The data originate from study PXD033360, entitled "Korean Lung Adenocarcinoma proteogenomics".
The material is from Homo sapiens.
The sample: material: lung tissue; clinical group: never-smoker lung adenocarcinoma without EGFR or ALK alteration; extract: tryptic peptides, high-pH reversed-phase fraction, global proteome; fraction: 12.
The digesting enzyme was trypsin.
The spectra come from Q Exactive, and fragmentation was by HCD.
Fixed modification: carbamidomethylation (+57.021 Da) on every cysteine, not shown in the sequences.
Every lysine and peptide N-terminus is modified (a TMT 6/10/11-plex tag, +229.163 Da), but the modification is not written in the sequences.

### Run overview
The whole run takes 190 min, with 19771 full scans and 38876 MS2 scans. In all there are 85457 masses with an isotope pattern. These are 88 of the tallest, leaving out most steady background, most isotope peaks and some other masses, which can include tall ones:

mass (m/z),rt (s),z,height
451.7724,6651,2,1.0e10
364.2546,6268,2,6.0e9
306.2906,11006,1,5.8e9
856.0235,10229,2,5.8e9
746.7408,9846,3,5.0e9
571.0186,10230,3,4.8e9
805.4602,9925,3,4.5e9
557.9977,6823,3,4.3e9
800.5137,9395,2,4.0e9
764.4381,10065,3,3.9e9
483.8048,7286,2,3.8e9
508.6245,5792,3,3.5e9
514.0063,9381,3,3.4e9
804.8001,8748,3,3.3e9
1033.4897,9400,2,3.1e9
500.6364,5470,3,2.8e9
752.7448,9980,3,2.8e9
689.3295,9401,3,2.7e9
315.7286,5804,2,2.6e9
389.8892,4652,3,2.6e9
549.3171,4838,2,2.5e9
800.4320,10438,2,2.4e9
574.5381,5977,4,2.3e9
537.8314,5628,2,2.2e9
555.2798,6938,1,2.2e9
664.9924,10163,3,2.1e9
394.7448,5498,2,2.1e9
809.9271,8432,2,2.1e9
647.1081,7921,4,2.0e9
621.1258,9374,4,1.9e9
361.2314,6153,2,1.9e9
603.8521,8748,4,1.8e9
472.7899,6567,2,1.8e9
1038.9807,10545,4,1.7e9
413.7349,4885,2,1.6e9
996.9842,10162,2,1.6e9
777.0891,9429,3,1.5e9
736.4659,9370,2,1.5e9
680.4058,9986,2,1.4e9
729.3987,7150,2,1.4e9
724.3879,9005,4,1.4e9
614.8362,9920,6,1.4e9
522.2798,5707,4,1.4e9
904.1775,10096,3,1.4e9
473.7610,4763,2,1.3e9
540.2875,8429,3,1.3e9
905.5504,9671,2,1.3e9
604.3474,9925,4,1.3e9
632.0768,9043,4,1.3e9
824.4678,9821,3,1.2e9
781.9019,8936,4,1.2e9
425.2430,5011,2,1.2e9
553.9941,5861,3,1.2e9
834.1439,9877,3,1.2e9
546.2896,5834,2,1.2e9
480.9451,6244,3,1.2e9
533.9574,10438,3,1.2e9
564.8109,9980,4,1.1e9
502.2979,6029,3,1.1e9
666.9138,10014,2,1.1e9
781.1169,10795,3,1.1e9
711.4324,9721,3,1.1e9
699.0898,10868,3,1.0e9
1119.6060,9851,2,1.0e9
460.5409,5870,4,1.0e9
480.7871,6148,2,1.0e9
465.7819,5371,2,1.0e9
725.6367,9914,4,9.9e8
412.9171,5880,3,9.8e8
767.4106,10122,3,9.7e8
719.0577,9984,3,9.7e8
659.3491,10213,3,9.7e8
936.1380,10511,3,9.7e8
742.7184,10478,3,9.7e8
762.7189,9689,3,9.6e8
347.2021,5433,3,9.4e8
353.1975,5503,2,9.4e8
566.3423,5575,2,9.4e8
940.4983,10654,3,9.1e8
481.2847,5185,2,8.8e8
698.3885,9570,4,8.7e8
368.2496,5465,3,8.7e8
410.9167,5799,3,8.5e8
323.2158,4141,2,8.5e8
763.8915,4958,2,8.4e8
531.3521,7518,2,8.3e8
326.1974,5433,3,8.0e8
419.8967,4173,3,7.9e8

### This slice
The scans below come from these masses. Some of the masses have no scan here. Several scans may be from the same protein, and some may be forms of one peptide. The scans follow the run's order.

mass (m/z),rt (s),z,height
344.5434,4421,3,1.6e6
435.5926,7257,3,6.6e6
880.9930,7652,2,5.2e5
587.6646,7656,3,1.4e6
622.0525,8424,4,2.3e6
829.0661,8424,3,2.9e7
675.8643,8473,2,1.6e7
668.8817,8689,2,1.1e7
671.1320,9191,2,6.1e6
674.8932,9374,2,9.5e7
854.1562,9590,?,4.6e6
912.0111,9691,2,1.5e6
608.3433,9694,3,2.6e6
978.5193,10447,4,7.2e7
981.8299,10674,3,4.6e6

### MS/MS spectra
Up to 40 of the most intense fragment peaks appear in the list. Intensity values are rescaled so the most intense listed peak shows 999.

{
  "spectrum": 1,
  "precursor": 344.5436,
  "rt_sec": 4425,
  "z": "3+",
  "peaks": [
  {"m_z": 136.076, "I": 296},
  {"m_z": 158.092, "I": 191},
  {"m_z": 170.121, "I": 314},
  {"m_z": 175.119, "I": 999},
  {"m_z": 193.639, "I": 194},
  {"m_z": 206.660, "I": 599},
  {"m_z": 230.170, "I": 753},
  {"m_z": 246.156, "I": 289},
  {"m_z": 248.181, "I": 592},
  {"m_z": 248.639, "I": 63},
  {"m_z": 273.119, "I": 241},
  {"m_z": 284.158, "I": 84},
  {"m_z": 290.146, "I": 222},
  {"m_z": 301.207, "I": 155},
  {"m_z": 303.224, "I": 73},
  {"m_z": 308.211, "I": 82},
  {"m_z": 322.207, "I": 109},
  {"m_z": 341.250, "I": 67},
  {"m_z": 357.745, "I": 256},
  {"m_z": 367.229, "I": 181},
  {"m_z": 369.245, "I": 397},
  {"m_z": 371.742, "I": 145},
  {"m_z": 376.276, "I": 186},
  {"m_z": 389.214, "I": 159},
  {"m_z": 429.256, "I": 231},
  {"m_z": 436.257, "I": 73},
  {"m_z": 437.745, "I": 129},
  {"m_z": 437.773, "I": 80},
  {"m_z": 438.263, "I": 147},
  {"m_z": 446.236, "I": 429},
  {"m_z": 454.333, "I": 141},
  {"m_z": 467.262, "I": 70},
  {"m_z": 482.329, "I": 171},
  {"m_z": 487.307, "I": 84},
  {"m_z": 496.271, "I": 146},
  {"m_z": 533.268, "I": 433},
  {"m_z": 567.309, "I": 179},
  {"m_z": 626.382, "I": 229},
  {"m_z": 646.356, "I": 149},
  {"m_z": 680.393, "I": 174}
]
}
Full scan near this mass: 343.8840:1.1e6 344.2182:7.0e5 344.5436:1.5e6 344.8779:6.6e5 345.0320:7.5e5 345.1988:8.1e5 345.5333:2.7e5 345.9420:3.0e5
Annotated peaks:
- y1 +R, 175.119
- y2 +D, 290.146
- y3 +V, 389.214
- y4 +G, 446.236
- y5 +S, 533.268
- y6 +I, 646.356
- b1 2+ +R, 193.639
- b4 2+ +ISG, 322.207
- b5 2+ +V, 371.742
- b6 2+ +D, 429.256
- y1-NH3, 158.092
- y2-NH3, 273.119
- b2-NH3, 482.329
- b4-NH3, 626.382
- intact tag, 230.170
Interpretation: RISGVDR (99%)
Source protein: NADH dehydrogenase [ubiquinone] 1 alpha subcomplex subunit 1 (NDUFA1, O15239)

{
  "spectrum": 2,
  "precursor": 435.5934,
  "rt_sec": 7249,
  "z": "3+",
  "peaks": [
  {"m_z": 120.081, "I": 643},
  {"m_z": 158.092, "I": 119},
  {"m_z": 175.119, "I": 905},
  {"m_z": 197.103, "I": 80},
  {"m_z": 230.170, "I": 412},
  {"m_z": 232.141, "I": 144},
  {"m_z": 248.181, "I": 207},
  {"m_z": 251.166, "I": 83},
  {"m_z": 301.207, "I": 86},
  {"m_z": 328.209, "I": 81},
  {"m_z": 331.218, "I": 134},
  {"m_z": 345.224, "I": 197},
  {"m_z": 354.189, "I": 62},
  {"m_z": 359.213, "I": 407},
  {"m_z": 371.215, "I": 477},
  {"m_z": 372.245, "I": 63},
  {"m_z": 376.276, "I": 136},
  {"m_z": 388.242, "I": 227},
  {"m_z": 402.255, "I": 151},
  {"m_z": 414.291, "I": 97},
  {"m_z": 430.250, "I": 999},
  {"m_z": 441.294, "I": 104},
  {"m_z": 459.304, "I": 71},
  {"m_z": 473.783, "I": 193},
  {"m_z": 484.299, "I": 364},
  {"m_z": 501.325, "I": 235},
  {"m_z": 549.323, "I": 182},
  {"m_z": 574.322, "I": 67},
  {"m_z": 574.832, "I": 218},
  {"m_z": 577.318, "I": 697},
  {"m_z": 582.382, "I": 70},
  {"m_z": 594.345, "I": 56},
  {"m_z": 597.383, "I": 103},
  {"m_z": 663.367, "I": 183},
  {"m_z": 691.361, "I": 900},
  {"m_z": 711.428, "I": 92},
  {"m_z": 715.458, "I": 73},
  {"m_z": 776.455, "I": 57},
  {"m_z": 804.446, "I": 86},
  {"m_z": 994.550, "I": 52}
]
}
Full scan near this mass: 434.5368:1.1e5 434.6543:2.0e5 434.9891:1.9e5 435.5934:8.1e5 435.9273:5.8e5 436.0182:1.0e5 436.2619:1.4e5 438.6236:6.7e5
Annotated peaks:
- y1 +R, 175.119
- y2 +R, 331.218
- y3 +G, 388.242
- y4 +I, 501.325
- y4 2+, 251.166
- y8 2+, 473.783
- b1 +E, 359.213
- b2 +A, 430.250
- b3 +F, 577.318
- b4 +N, 691.361
- b5 +I, 804.446
- y1-NH3, 158.092
- y3-NH3, 371.215
- y4-NH3, 484.299
- y5-NH3, 597.383
- y6-NH3, 711.428
- a2, 402.255
- a3, 549.323
- a4, 663.367
- a5, 776.455
- immonium F, 120.081
- intact tag, 230.170
Interpretation: EAFNIIGRR (99%)
Source protein: GPI-anchor transamidase component PIGS (PIGS, Q96S52)

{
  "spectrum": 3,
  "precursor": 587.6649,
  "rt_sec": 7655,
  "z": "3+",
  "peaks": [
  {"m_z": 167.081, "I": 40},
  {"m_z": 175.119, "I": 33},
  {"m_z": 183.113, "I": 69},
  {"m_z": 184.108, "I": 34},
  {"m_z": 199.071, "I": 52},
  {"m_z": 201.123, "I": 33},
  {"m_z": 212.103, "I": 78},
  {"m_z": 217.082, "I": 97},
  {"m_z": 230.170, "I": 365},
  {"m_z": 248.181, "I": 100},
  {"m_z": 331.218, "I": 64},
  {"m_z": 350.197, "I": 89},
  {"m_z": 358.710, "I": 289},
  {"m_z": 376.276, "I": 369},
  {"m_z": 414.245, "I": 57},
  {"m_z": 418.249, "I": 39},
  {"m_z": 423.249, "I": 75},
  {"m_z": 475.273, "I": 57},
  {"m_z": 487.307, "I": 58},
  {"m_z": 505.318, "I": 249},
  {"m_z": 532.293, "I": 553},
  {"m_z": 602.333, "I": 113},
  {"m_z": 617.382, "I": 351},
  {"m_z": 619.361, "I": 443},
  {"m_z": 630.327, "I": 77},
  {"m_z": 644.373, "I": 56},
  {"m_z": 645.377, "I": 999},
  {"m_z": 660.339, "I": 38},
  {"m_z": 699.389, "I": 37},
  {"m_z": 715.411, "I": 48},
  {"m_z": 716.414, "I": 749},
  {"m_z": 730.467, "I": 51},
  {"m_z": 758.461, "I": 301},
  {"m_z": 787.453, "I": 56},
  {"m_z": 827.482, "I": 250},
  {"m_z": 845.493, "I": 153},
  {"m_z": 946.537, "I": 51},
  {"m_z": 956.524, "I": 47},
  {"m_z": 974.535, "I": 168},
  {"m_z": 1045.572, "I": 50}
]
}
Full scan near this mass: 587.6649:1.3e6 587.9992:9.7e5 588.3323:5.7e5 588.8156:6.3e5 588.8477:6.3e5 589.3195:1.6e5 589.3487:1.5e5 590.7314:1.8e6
Annotated peaks:
- y1 +K, 376.276
- y2 +E, 505.318
- y3 +N, 619.361
- y4 +P, 716.414
- y4 2+, 358.710
- y5 +A, 787.453
- b1 +T, 331.218
- b2 +S, 418.249
- b3 +G, 475.273
- b4 +G, 532.293
- b5 +L, 645.377
- b6 +L, 758.461
- b7 +S, 845.493
- b8 +E, 974.535
- b9 +A, 1045.572
- y2-H2O, 487.307
- y3-NH3, 602.333
- y4-NH3, 699.389
- y4-NH3 2+, 350.197
- b7-H2O, 827.482
- b8-H2O, 956.524
- a5, 617.382
- a6, 730.467
- a8, 946.537
- int(LS-H2O), 183.113
- int(PN-CO), 184.108
- int(SE-H2O), 199.071
- int(LS), 201.123
- int(PN), 212.103
- int(SE), 217.082
- intact tag, 230.170
Interpretation: TSGGLLSEAPNEK (99%)
Source protein: Ribosome biogenesis protein NOP53 (NOP53, Q9NZM5)

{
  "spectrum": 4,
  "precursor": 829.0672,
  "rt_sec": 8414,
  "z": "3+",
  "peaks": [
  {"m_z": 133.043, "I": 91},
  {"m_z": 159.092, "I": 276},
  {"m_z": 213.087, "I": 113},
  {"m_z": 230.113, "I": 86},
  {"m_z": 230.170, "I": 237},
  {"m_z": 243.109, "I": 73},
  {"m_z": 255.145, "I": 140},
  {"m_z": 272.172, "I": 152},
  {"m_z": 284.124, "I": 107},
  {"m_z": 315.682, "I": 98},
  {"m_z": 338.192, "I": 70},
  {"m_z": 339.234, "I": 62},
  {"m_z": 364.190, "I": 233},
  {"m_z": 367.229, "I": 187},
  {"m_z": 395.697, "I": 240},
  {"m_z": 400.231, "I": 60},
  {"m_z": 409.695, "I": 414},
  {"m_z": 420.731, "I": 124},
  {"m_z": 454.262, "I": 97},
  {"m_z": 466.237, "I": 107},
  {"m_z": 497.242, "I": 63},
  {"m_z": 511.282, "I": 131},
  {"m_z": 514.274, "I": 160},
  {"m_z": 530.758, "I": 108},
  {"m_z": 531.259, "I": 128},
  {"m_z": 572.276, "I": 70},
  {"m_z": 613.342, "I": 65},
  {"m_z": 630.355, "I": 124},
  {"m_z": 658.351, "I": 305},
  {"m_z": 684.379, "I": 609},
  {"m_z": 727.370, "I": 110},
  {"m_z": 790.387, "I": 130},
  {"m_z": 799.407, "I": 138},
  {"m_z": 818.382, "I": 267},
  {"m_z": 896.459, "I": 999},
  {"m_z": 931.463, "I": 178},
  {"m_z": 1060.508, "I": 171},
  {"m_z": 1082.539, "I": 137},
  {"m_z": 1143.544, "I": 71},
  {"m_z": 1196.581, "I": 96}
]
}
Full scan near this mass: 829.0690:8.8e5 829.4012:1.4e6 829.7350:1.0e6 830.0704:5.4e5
Annotated peaks:
- y2 +PR, 272.172
- y3 +Q, 400.231
- y4 +N, 514.274
- y5 +V, 613.342
- y6 +A, 684.379
- y7 +D, 799.407
- y8 +P, 896.459
- y9 +W, 1082.539
- y10 +N, 1196.581
- b1 +H, 367.229
- b2 +S, 454.262
- b3 +G, 511.282
- b4 +F, 658.351
- b5 +C, 818.382
- b5 2+, 409.695
- b6 +L, 931.463
- b6 2+, 466.237
- b7 +E, 1060.508
- b7 2+, 530.758
- y2-NH3, 255.145
- y4-NH3, 497.242
- b8-H2O, 1143.544
- b8-H2O 2+, 572.276
- a1, 339.234
- a4, 630.355
- a5, 790.387
- int(PD), 213.087
- int(TQ), 230.113
- int(QN), 243.109
- int(PDA), 284.124
- immonium C(cam), 133.043
- immonium W, 159.092
- intact tag, 230.170
- b7 2+ isotope, 531.259
Interpretation: HSGFCLETQNWPDAVNQPR (99%)
Source protein: Galactose mutarotase (GALM, Q96C23)

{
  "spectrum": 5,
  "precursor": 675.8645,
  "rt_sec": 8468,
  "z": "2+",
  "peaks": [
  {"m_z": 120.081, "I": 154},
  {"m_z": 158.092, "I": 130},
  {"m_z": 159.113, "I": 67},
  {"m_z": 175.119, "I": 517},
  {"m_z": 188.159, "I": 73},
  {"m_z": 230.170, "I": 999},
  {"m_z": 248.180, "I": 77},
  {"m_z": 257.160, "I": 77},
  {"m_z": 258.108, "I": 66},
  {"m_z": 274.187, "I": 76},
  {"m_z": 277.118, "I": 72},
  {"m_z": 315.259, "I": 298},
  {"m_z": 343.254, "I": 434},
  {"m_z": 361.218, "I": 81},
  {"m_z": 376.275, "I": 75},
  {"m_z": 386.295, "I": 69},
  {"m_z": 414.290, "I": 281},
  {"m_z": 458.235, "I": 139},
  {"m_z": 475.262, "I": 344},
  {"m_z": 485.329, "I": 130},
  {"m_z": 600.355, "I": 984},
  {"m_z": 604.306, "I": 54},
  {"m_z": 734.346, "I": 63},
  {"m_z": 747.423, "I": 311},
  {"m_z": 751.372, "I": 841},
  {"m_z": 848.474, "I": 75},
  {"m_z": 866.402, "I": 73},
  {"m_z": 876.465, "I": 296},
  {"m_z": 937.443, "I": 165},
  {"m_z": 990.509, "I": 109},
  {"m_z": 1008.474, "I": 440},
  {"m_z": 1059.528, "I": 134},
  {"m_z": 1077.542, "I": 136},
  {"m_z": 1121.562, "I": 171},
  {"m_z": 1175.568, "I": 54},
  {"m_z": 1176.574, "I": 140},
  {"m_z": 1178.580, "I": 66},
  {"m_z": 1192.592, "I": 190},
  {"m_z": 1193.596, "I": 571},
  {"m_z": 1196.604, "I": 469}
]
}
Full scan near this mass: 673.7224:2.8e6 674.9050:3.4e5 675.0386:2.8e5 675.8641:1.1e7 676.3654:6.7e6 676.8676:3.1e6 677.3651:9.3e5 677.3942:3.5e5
Annotated peaks:
- y1 +R, 175.119
- y2 +V, 274.187
- y3 +S, 361.218
- y4 +N, 475.262
- y5 +E, 604.306
- y6 +F, 751.372
- y7 +D, 866.402
- y8 +A, 937.443
- y9 +A, 1008.474
- b1 +L, 343.254
- b2 +A, 414.290
- b3 +A, 485.329
- b4 +D, 600.355
- b5 +F, 747.423
- b6 +E, 876.465
- b7 +N, 990.509
- b8 +S, 1077.542
- y1-NH3, 158.092
- y2-NH3, 257.160
- y4-NH3, 458.235
- y6-NH3, 734.346
- b8-H2O, 1059.528
- a1, 315.259
- a2, 386.295
- a6, 848.474
- int(AAD), 258.108
- int(FE), 277.118
- immonium F, 120.081
- intact tag, 230.170
Interpretation: LAADFENSVR (99%)
Source protein: Antiviral innate immune response effector IFIT1 (IFIT1, P09914)

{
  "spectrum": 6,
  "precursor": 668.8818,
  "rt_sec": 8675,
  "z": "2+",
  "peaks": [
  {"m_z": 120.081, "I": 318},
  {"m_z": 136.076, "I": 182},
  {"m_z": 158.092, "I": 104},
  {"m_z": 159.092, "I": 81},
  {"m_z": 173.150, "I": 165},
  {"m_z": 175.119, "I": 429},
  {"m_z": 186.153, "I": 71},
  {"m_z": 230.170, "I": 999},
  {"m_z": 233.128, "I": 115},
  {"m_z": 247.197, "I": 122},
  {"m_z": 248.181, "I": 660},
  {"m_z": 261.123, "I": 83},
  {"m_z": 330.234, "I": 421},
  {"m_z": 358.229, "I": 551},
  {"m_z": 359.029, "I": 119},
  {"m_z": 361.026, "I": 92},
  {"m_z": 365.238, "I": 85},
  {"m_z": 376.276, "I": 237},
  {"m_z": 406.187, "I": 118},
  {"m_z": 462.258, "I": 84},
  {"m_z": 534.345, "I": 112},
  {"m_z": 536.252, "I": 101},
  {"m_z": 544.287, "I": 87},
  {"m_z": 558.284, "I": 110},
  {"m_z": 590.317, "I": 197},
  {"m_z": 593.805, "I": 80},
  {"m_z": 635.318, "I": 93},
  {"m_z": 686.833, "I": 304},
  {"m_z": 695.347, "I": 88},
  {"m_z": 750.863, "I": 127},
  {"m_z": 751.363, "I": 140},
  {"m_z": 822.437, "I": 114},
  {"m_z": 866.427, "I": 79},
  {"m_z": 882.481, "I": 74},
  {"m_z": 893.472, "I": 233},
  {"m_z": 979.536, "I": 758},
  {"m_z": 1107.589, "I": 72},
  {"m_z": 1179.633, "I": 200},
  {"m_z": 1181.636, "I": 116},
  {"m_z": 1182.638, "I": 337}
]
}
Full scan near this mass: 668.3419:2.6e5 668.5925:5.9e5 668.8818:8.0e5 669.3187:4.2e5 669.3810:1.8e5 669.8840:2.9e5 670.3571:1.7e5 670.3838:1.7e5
Annotated peaks:
- y1 +R, 175.119
- y8, 882.481
- y9 +P, 979.536
- b1 +Q, 358.229
- b5, 822.437
- b6 +A, 893.472
- y1-NH3, 158.092
- a1, 330.234
- int(PYFGA), 536.252
- int(PYFGAV), 635.318
- immonium F, 120.081
- immonium Y, 136.076
- intact tag, 230.170
Interpretation: QPYFGAVIGR (99%)
Source protein: Galactose mutarotase (GALM, Q96C23)

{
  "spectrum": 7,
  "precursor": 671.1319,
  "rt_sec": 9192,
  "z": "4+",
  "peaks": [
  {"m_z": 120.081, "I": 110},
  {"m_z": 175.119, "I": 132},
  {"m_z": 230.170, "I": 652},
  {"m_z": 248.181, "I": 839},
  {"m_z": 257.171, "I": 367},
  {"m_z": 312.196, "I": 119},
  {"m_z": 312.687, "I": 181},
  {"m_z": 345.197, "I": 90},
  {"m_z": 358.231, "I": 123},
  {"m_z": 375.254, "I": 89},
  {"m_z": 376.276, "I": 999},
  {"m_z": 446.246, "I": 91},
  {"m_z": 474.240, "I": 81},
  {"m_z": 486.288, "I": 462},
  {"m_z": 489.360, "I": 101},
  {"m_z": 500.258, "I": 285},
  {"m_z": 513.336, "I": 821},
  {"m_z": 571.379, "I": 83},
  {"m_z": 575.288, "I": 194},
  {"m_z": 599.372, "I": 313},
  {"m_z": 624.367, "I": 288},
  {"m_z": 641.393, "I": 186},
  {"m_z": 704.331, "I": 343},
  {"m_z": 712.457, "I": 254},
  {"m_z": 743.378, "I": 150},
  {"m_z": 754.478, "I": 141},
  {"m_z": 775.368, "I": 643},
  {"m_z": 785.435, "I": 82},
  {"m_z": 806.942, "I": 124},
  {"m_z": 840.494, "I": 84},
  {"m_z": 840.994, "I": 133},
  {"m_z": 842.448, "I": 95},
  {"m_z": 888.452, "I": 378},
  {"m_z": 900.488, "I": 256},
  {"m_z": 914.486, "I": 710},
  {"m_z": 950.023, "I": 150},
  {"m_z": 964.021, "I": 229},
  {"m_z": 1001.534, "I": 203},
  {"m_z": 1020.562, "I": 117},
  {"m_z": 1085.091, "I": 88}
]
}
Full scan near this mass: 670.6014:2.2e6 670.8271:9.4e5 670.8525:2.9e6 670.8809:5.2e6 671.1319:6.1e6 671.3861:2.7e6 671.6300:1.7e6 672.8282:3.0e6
Annotated peaks:
- y1 +K, 376.276
- y2 +H, 513.336
- y2 2+, 257.171
- y3 +Q, 641.393
- y4 +L, 754.478
- y12 2+, 840.494
- b1 +D, 345.197
- b2 +T, 446.246
- b3 +E, 575.288
- b4 +E, 704.331
- b5 +A, 775.368
- b6 +L, 888.452
- b7 +L, 1001.534
- b12 2+, 806.942
- b14 2+ +SQ, 914.486
- b15 2+ +V, 964.021
- b16 2+ +L, 1020.562
- y3-NH3, 624.367
- y3-NH3 2+, 312.687
- intact tag, 230.170
- y12 2+ isotope, 840.994
Interpretation: DTEEALLINLRDSQVLQHK via the M+1 peak (99%)
Source protein: Rapamycin-insensitive companion of mTOR (RICTOR, Q6R327)

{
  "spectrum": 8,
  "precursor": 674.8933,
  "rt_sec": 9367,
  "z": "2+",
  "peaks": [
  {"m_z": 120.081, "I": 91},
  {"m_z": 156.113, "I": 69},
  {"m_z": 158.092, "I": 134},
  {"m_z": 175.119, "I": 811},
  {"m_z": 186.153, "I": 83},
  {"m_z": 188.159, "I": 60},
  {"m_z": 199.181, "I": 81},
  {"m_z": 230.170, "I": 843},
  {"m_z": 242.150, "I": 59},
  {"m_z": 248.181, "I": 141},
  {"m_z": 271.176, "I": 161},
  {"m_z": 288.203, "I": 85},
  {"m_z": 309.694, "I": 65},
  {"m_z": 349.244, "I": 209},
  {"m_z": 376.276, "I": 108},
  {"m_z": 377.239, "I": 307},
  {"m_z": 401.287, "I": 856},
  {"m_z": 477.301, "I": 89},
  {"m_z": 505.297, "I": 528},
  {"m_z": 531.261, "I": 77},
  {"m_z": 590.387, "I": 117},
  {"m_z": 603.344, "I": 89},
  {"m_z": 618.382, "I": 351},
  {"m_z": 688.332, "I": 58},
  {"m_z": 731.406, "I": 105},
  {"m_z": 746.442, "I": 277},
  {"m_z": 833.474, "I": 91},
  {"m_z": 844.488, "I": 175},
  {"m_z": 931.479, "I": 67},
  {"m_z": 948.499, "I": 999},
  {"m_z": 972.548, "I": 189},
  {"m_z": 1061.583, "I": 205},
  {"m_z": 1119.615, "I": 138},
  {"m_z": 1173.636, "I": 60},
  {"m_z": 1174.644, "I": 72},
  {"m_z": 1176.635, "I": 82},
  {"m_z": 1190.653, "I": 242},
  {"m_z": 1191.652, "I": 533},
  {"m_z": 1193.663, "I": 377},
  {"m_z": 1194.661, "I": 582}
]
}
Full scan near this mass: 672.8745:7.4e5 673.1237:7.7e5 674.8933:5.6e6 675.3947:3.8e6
Annotated peaks:
- y1 +R, 175.119
- y2 +L, 288.203
- y3 +L, 401.287
- y5 +SD, 603.344
- y6 +Q, 731.406
- y7 +L, 844.488
- y8 +Q, 972.548
- b1 +F, 377.239
- b2 +Q, 505.297
- b3 +L, 618.382
- b4 +Q, 746.442
- b5 +S, 833.474
- b6 +D, 948.499
- b7 +L, 1061.583
- y1-NH3, 158.092
- y2-NH3, 271.176
- b6-NH3, 931.479
- a1, 349.244
- a2, 477.301
- a3, 590.387
- int(QL), 242.150
- immonium F, 120.081
- intact tag, 230.170
Interpretation: FQLQSDLLR (99%)
Source protein: Galactose mutarotase (GALM, Q96C23)

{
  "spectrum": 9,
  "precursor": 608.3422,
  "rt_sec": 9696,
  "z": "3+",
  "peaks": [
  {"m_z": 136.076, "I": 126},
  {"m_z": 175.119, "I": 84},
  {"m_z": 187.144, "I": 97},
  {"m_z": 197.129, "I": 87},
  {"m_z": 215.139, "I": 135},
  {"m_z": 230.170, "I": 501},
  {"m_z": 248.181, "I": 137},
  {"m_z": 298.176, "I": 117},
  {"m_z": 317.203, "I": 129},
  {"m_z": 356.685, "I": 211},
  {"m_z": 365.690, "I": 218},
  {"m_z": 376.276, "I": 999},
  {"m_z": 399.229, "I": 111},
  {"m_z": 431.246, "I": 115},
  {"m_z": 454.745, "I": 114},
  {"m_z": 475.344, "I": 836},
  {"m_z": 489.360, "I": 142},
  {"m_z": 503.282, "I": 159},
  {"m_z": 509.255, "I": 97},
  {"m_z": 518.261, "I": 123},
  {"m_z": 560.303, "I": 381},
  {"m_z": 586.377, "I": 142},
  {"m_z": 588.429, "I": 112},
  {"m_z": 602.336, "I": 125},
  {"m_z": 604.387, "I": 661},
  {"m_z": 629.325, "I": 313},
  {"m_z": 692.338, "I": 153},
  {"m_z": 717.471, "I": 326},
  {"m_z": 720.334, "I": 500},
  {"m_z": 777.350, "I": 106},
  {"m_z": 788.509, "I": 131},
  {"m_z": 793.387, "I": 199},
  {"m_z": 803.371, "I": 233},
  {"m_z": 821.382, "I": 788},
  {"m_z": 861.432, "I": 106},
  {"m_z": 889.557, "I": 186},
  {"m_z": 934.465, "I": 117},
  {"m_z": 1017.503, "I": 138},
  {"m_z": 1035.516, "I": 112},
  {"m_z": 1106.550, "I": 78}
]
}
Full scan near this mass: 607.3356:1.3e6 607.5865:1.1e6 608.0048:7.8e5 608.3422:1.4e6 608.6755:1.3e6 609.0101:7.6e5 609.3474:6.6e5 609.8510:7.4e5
Annotated peaks:
- y1 +K, 376.276
- y2 +V, 475.344
- y3 +E, 604.387
- y4 +L, 717.471
- y5 +A, 788.509
- y6 +T, 889.557
- b1 +S, 317.203
- b2 +W, 503.282
- b3 +G, 560.303
- b4 +C, 720.334
- b5 +T, 821.382
- b6 +I, 934.465
- b7 +T, 1035.516
- b8 +A, 1106.550
- y3-H2O, 586.377
- b5-H2O, 803.371
- b7-H2O, 1017.503
- a4, 692.338
- a5, 793.387
- p-H2O 3+, 602.336
- int(TI-CO), 187.144
- int(TI-H2O), 197.129
- int(TI), 215.139
- intact tag, 230.170
Interpretation: SWGCTITALEVK (99%)
Source protein: Galactose mutarotase (GALM, Q96C23)

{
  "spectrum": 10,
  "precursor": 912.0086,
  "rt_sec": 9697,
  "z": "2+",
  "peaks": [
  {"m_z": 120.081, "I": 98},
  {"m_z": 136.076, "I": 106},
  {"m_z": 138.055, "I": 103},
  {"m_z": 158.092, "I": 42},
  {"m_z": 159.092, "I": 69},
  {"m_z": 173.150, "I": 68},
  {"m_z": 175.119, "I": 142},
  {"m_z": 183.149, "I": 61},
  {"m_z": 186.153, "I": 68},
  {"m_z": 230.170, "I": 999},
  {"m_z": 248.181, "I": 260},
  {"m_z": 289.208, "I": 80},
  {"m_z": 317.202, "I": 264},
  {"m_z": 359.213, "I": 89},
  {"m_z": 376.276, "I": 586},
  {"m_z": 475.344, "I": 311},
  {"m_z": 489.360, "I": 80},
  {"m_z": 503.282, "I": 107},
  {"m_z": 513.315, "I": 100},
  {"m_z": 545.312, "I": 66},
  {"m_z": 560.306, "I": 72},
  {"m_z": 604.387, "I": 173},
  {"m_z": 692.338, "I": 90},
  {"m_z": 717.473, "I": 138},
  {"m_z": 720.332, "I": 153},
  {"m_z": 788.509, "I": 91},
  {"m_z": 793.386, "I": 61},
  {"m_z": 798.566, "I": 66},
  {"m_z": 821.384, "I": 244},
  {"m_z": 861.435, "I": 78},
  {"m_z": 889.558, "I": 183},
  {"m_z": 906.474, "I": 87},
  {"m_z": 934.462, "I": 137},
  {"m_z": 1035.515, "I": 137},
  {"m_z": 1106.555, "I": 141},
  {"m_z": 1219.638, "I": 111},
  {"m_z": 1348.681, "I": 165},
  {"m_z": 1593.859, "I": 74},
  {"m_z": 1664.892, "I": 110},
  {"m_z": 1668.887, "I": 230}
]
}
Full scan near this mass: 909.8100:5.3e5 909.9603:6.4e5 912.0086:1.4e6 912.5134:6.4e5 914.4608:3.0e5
Same neutral mass as scan 9, at another charge and at about the same time. The peaks in common include that scan's b7, b8, y1, y2, y3, y4, y5 and y6.
Annotated peaks:
- y1 +K, 376.276
- y2 +V, 475.344
- y3 +E, 604.387
- y4 +L, 717.473
- y5 +A, 788.509
- y6 +T, 889.558
- b1 +S, 317.202
- b2 +W, 503.282
- b3 +G, 560.306
- b4 +C, 720.332
- b5 +T, 821.384
- b6 +I, 934.462
- b7 +T, 1035.515
- b8 +A, 1106.555
- b9 +L, 1219.638
- b10 +E, 1348.681
- a1, 289.208
- a4, 692.338
- a5, 793.386
- a6, 906.474
- immonium W, 159.092
- intact tag, 230.170
Interpretation: SWGCTITALEVK (99%)
Source protein: Galactose mutarotase (GALM, Q96C23)

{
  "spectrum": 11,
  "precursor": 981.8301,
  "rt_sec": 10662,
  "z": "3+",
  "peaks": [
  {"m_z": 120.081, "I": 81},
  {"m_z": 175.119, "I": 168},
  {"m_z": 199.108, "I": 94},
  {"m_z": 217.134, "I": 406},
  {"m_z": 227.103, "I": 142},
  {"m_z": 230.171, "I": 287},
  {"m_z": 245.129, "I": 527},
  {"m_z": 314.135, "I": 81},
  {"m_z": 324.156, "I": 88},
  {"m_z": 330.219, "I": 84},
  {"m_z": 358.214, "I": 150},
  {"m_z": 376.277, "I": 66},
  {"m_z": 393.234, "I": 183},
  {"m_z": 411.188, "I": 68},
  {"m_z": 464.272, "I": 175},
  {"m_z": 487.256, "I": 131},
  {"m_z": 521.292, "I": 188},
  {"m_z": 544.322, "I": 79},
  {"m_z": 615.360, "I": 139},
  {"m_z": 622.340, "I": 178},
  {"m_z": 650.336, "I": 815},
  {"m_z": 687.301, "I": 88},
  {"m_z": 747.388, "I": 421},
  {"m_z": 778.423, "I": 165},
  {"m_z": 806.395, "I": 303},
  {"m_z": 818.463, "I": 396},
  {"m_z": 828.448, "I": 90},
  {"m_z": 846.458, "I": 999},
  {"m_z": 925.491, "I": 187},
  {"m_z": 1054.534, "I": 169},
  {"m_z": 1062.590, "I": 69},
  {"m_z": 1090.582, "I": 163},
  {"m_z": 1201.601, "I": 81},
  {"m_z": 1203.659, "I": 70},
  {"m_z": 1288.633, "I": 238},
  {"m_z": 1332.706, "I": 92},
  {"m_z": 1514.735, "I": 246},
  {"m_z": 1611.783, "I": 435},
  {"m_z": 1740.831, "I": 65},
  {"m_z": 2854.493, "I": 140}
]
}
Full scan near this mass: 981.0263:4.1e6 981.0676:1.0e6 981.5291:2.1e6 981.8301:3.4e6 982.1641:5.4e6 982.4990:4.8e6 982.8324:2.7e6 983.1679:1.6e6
Annotated peaks:
- y1 +R, 175.119
- y4 +QQL, 544.322
- y5 +A, 615.360
- y6 +Y, 778.423
- y7 +F, 925.491
- y8 +E, 1054.534
- y9 +F, 1201.601
- y10 +S, 1288.633
- y12 +PE, 1514.735
- y13 +P, 1611.783
- y13 2+, 806.395
- y14 +E, 1740.831
- b1 +Y, 393.234
- b2 +A, 464.272
- b3 +G, 521.292
- b4 +E, 650.336
- b5 +P, 747.388
- b6 +V, 846.458
- b8 +PF, 1090.582
- b9 +I, 1203.659
- b10 +E, 1332.706
- b6-H2O, 828.448
- a4, 622.340
- a6, 818.463
- a8, 1062.590
- int(EP-CO), 199.108
- int(PF-CO), 217.134
- int(EP), 227.103
- int(PF), 245.129
- int(PES), 314.135
- int(EPP), 324.156
- int(PFI), 358.214
- int(PPES), 411.188
- int(PFIE), 487.256
- int(PPESFE), 687.301
- immonium F, 120.081
- intact tag, 230.171
Interpretation: YAGEPVPFIEPPESFEFYAQQLR (99%)
Source protein: Leucine-rich PPR motif-containing protein, mitochondrial (LRPPRC, P42704)

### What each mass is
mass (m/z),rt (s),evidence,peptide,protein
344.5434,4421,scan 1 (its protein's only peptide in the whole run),RISGVDR,NDUFA1 (rests on one peptide)
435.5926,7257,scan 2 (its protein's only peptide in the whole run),EAFNIIGRR,PIGS (rests on one peptide)
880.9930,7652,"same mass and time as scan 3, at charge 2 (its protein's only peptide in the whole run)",TSGGLLSEAPNEK,NOP53 (rests on one peptide)
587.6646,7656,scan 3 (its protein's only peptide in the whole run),TSGGLLSEAPNEK,NOP53 (rests on one peptide)
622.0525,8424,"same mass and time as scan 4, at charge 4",HSGFCLETQNWPDAVNQPR,GALM
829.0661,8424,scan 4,HSGFCLETQNWPDAVNQPR,GALM
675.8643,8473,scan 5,LAADFENSVR,IFIT1
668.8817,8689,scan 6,QPYFGAVIGR,GALM
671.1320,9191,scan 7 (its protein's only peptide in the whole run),DTEEALLINLRDSQVLQHK via the M+1 peak,RICTOR (rests on one peptide)
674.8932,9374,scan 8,FQLQSDLLR,GALM
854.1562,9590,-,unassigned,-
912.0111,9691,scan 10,SWGCTITALEVK,GALM
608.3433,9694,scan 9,SWGCTITALEVK,GALM
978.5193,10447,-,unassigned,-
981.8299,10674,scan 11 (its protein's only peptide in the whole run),YAGEPVPFIEPPESFEFYAQQLR,LRPPRC (rests on one peptide)

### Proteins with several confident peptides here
- Scans 4, 6, 8, 9 and 10: 4 peptides of Galactose mutarotase (GALM, Q96C23). These scans cover residues 22-30, 35-46, 69-78 and 301-319 of its 342 residues.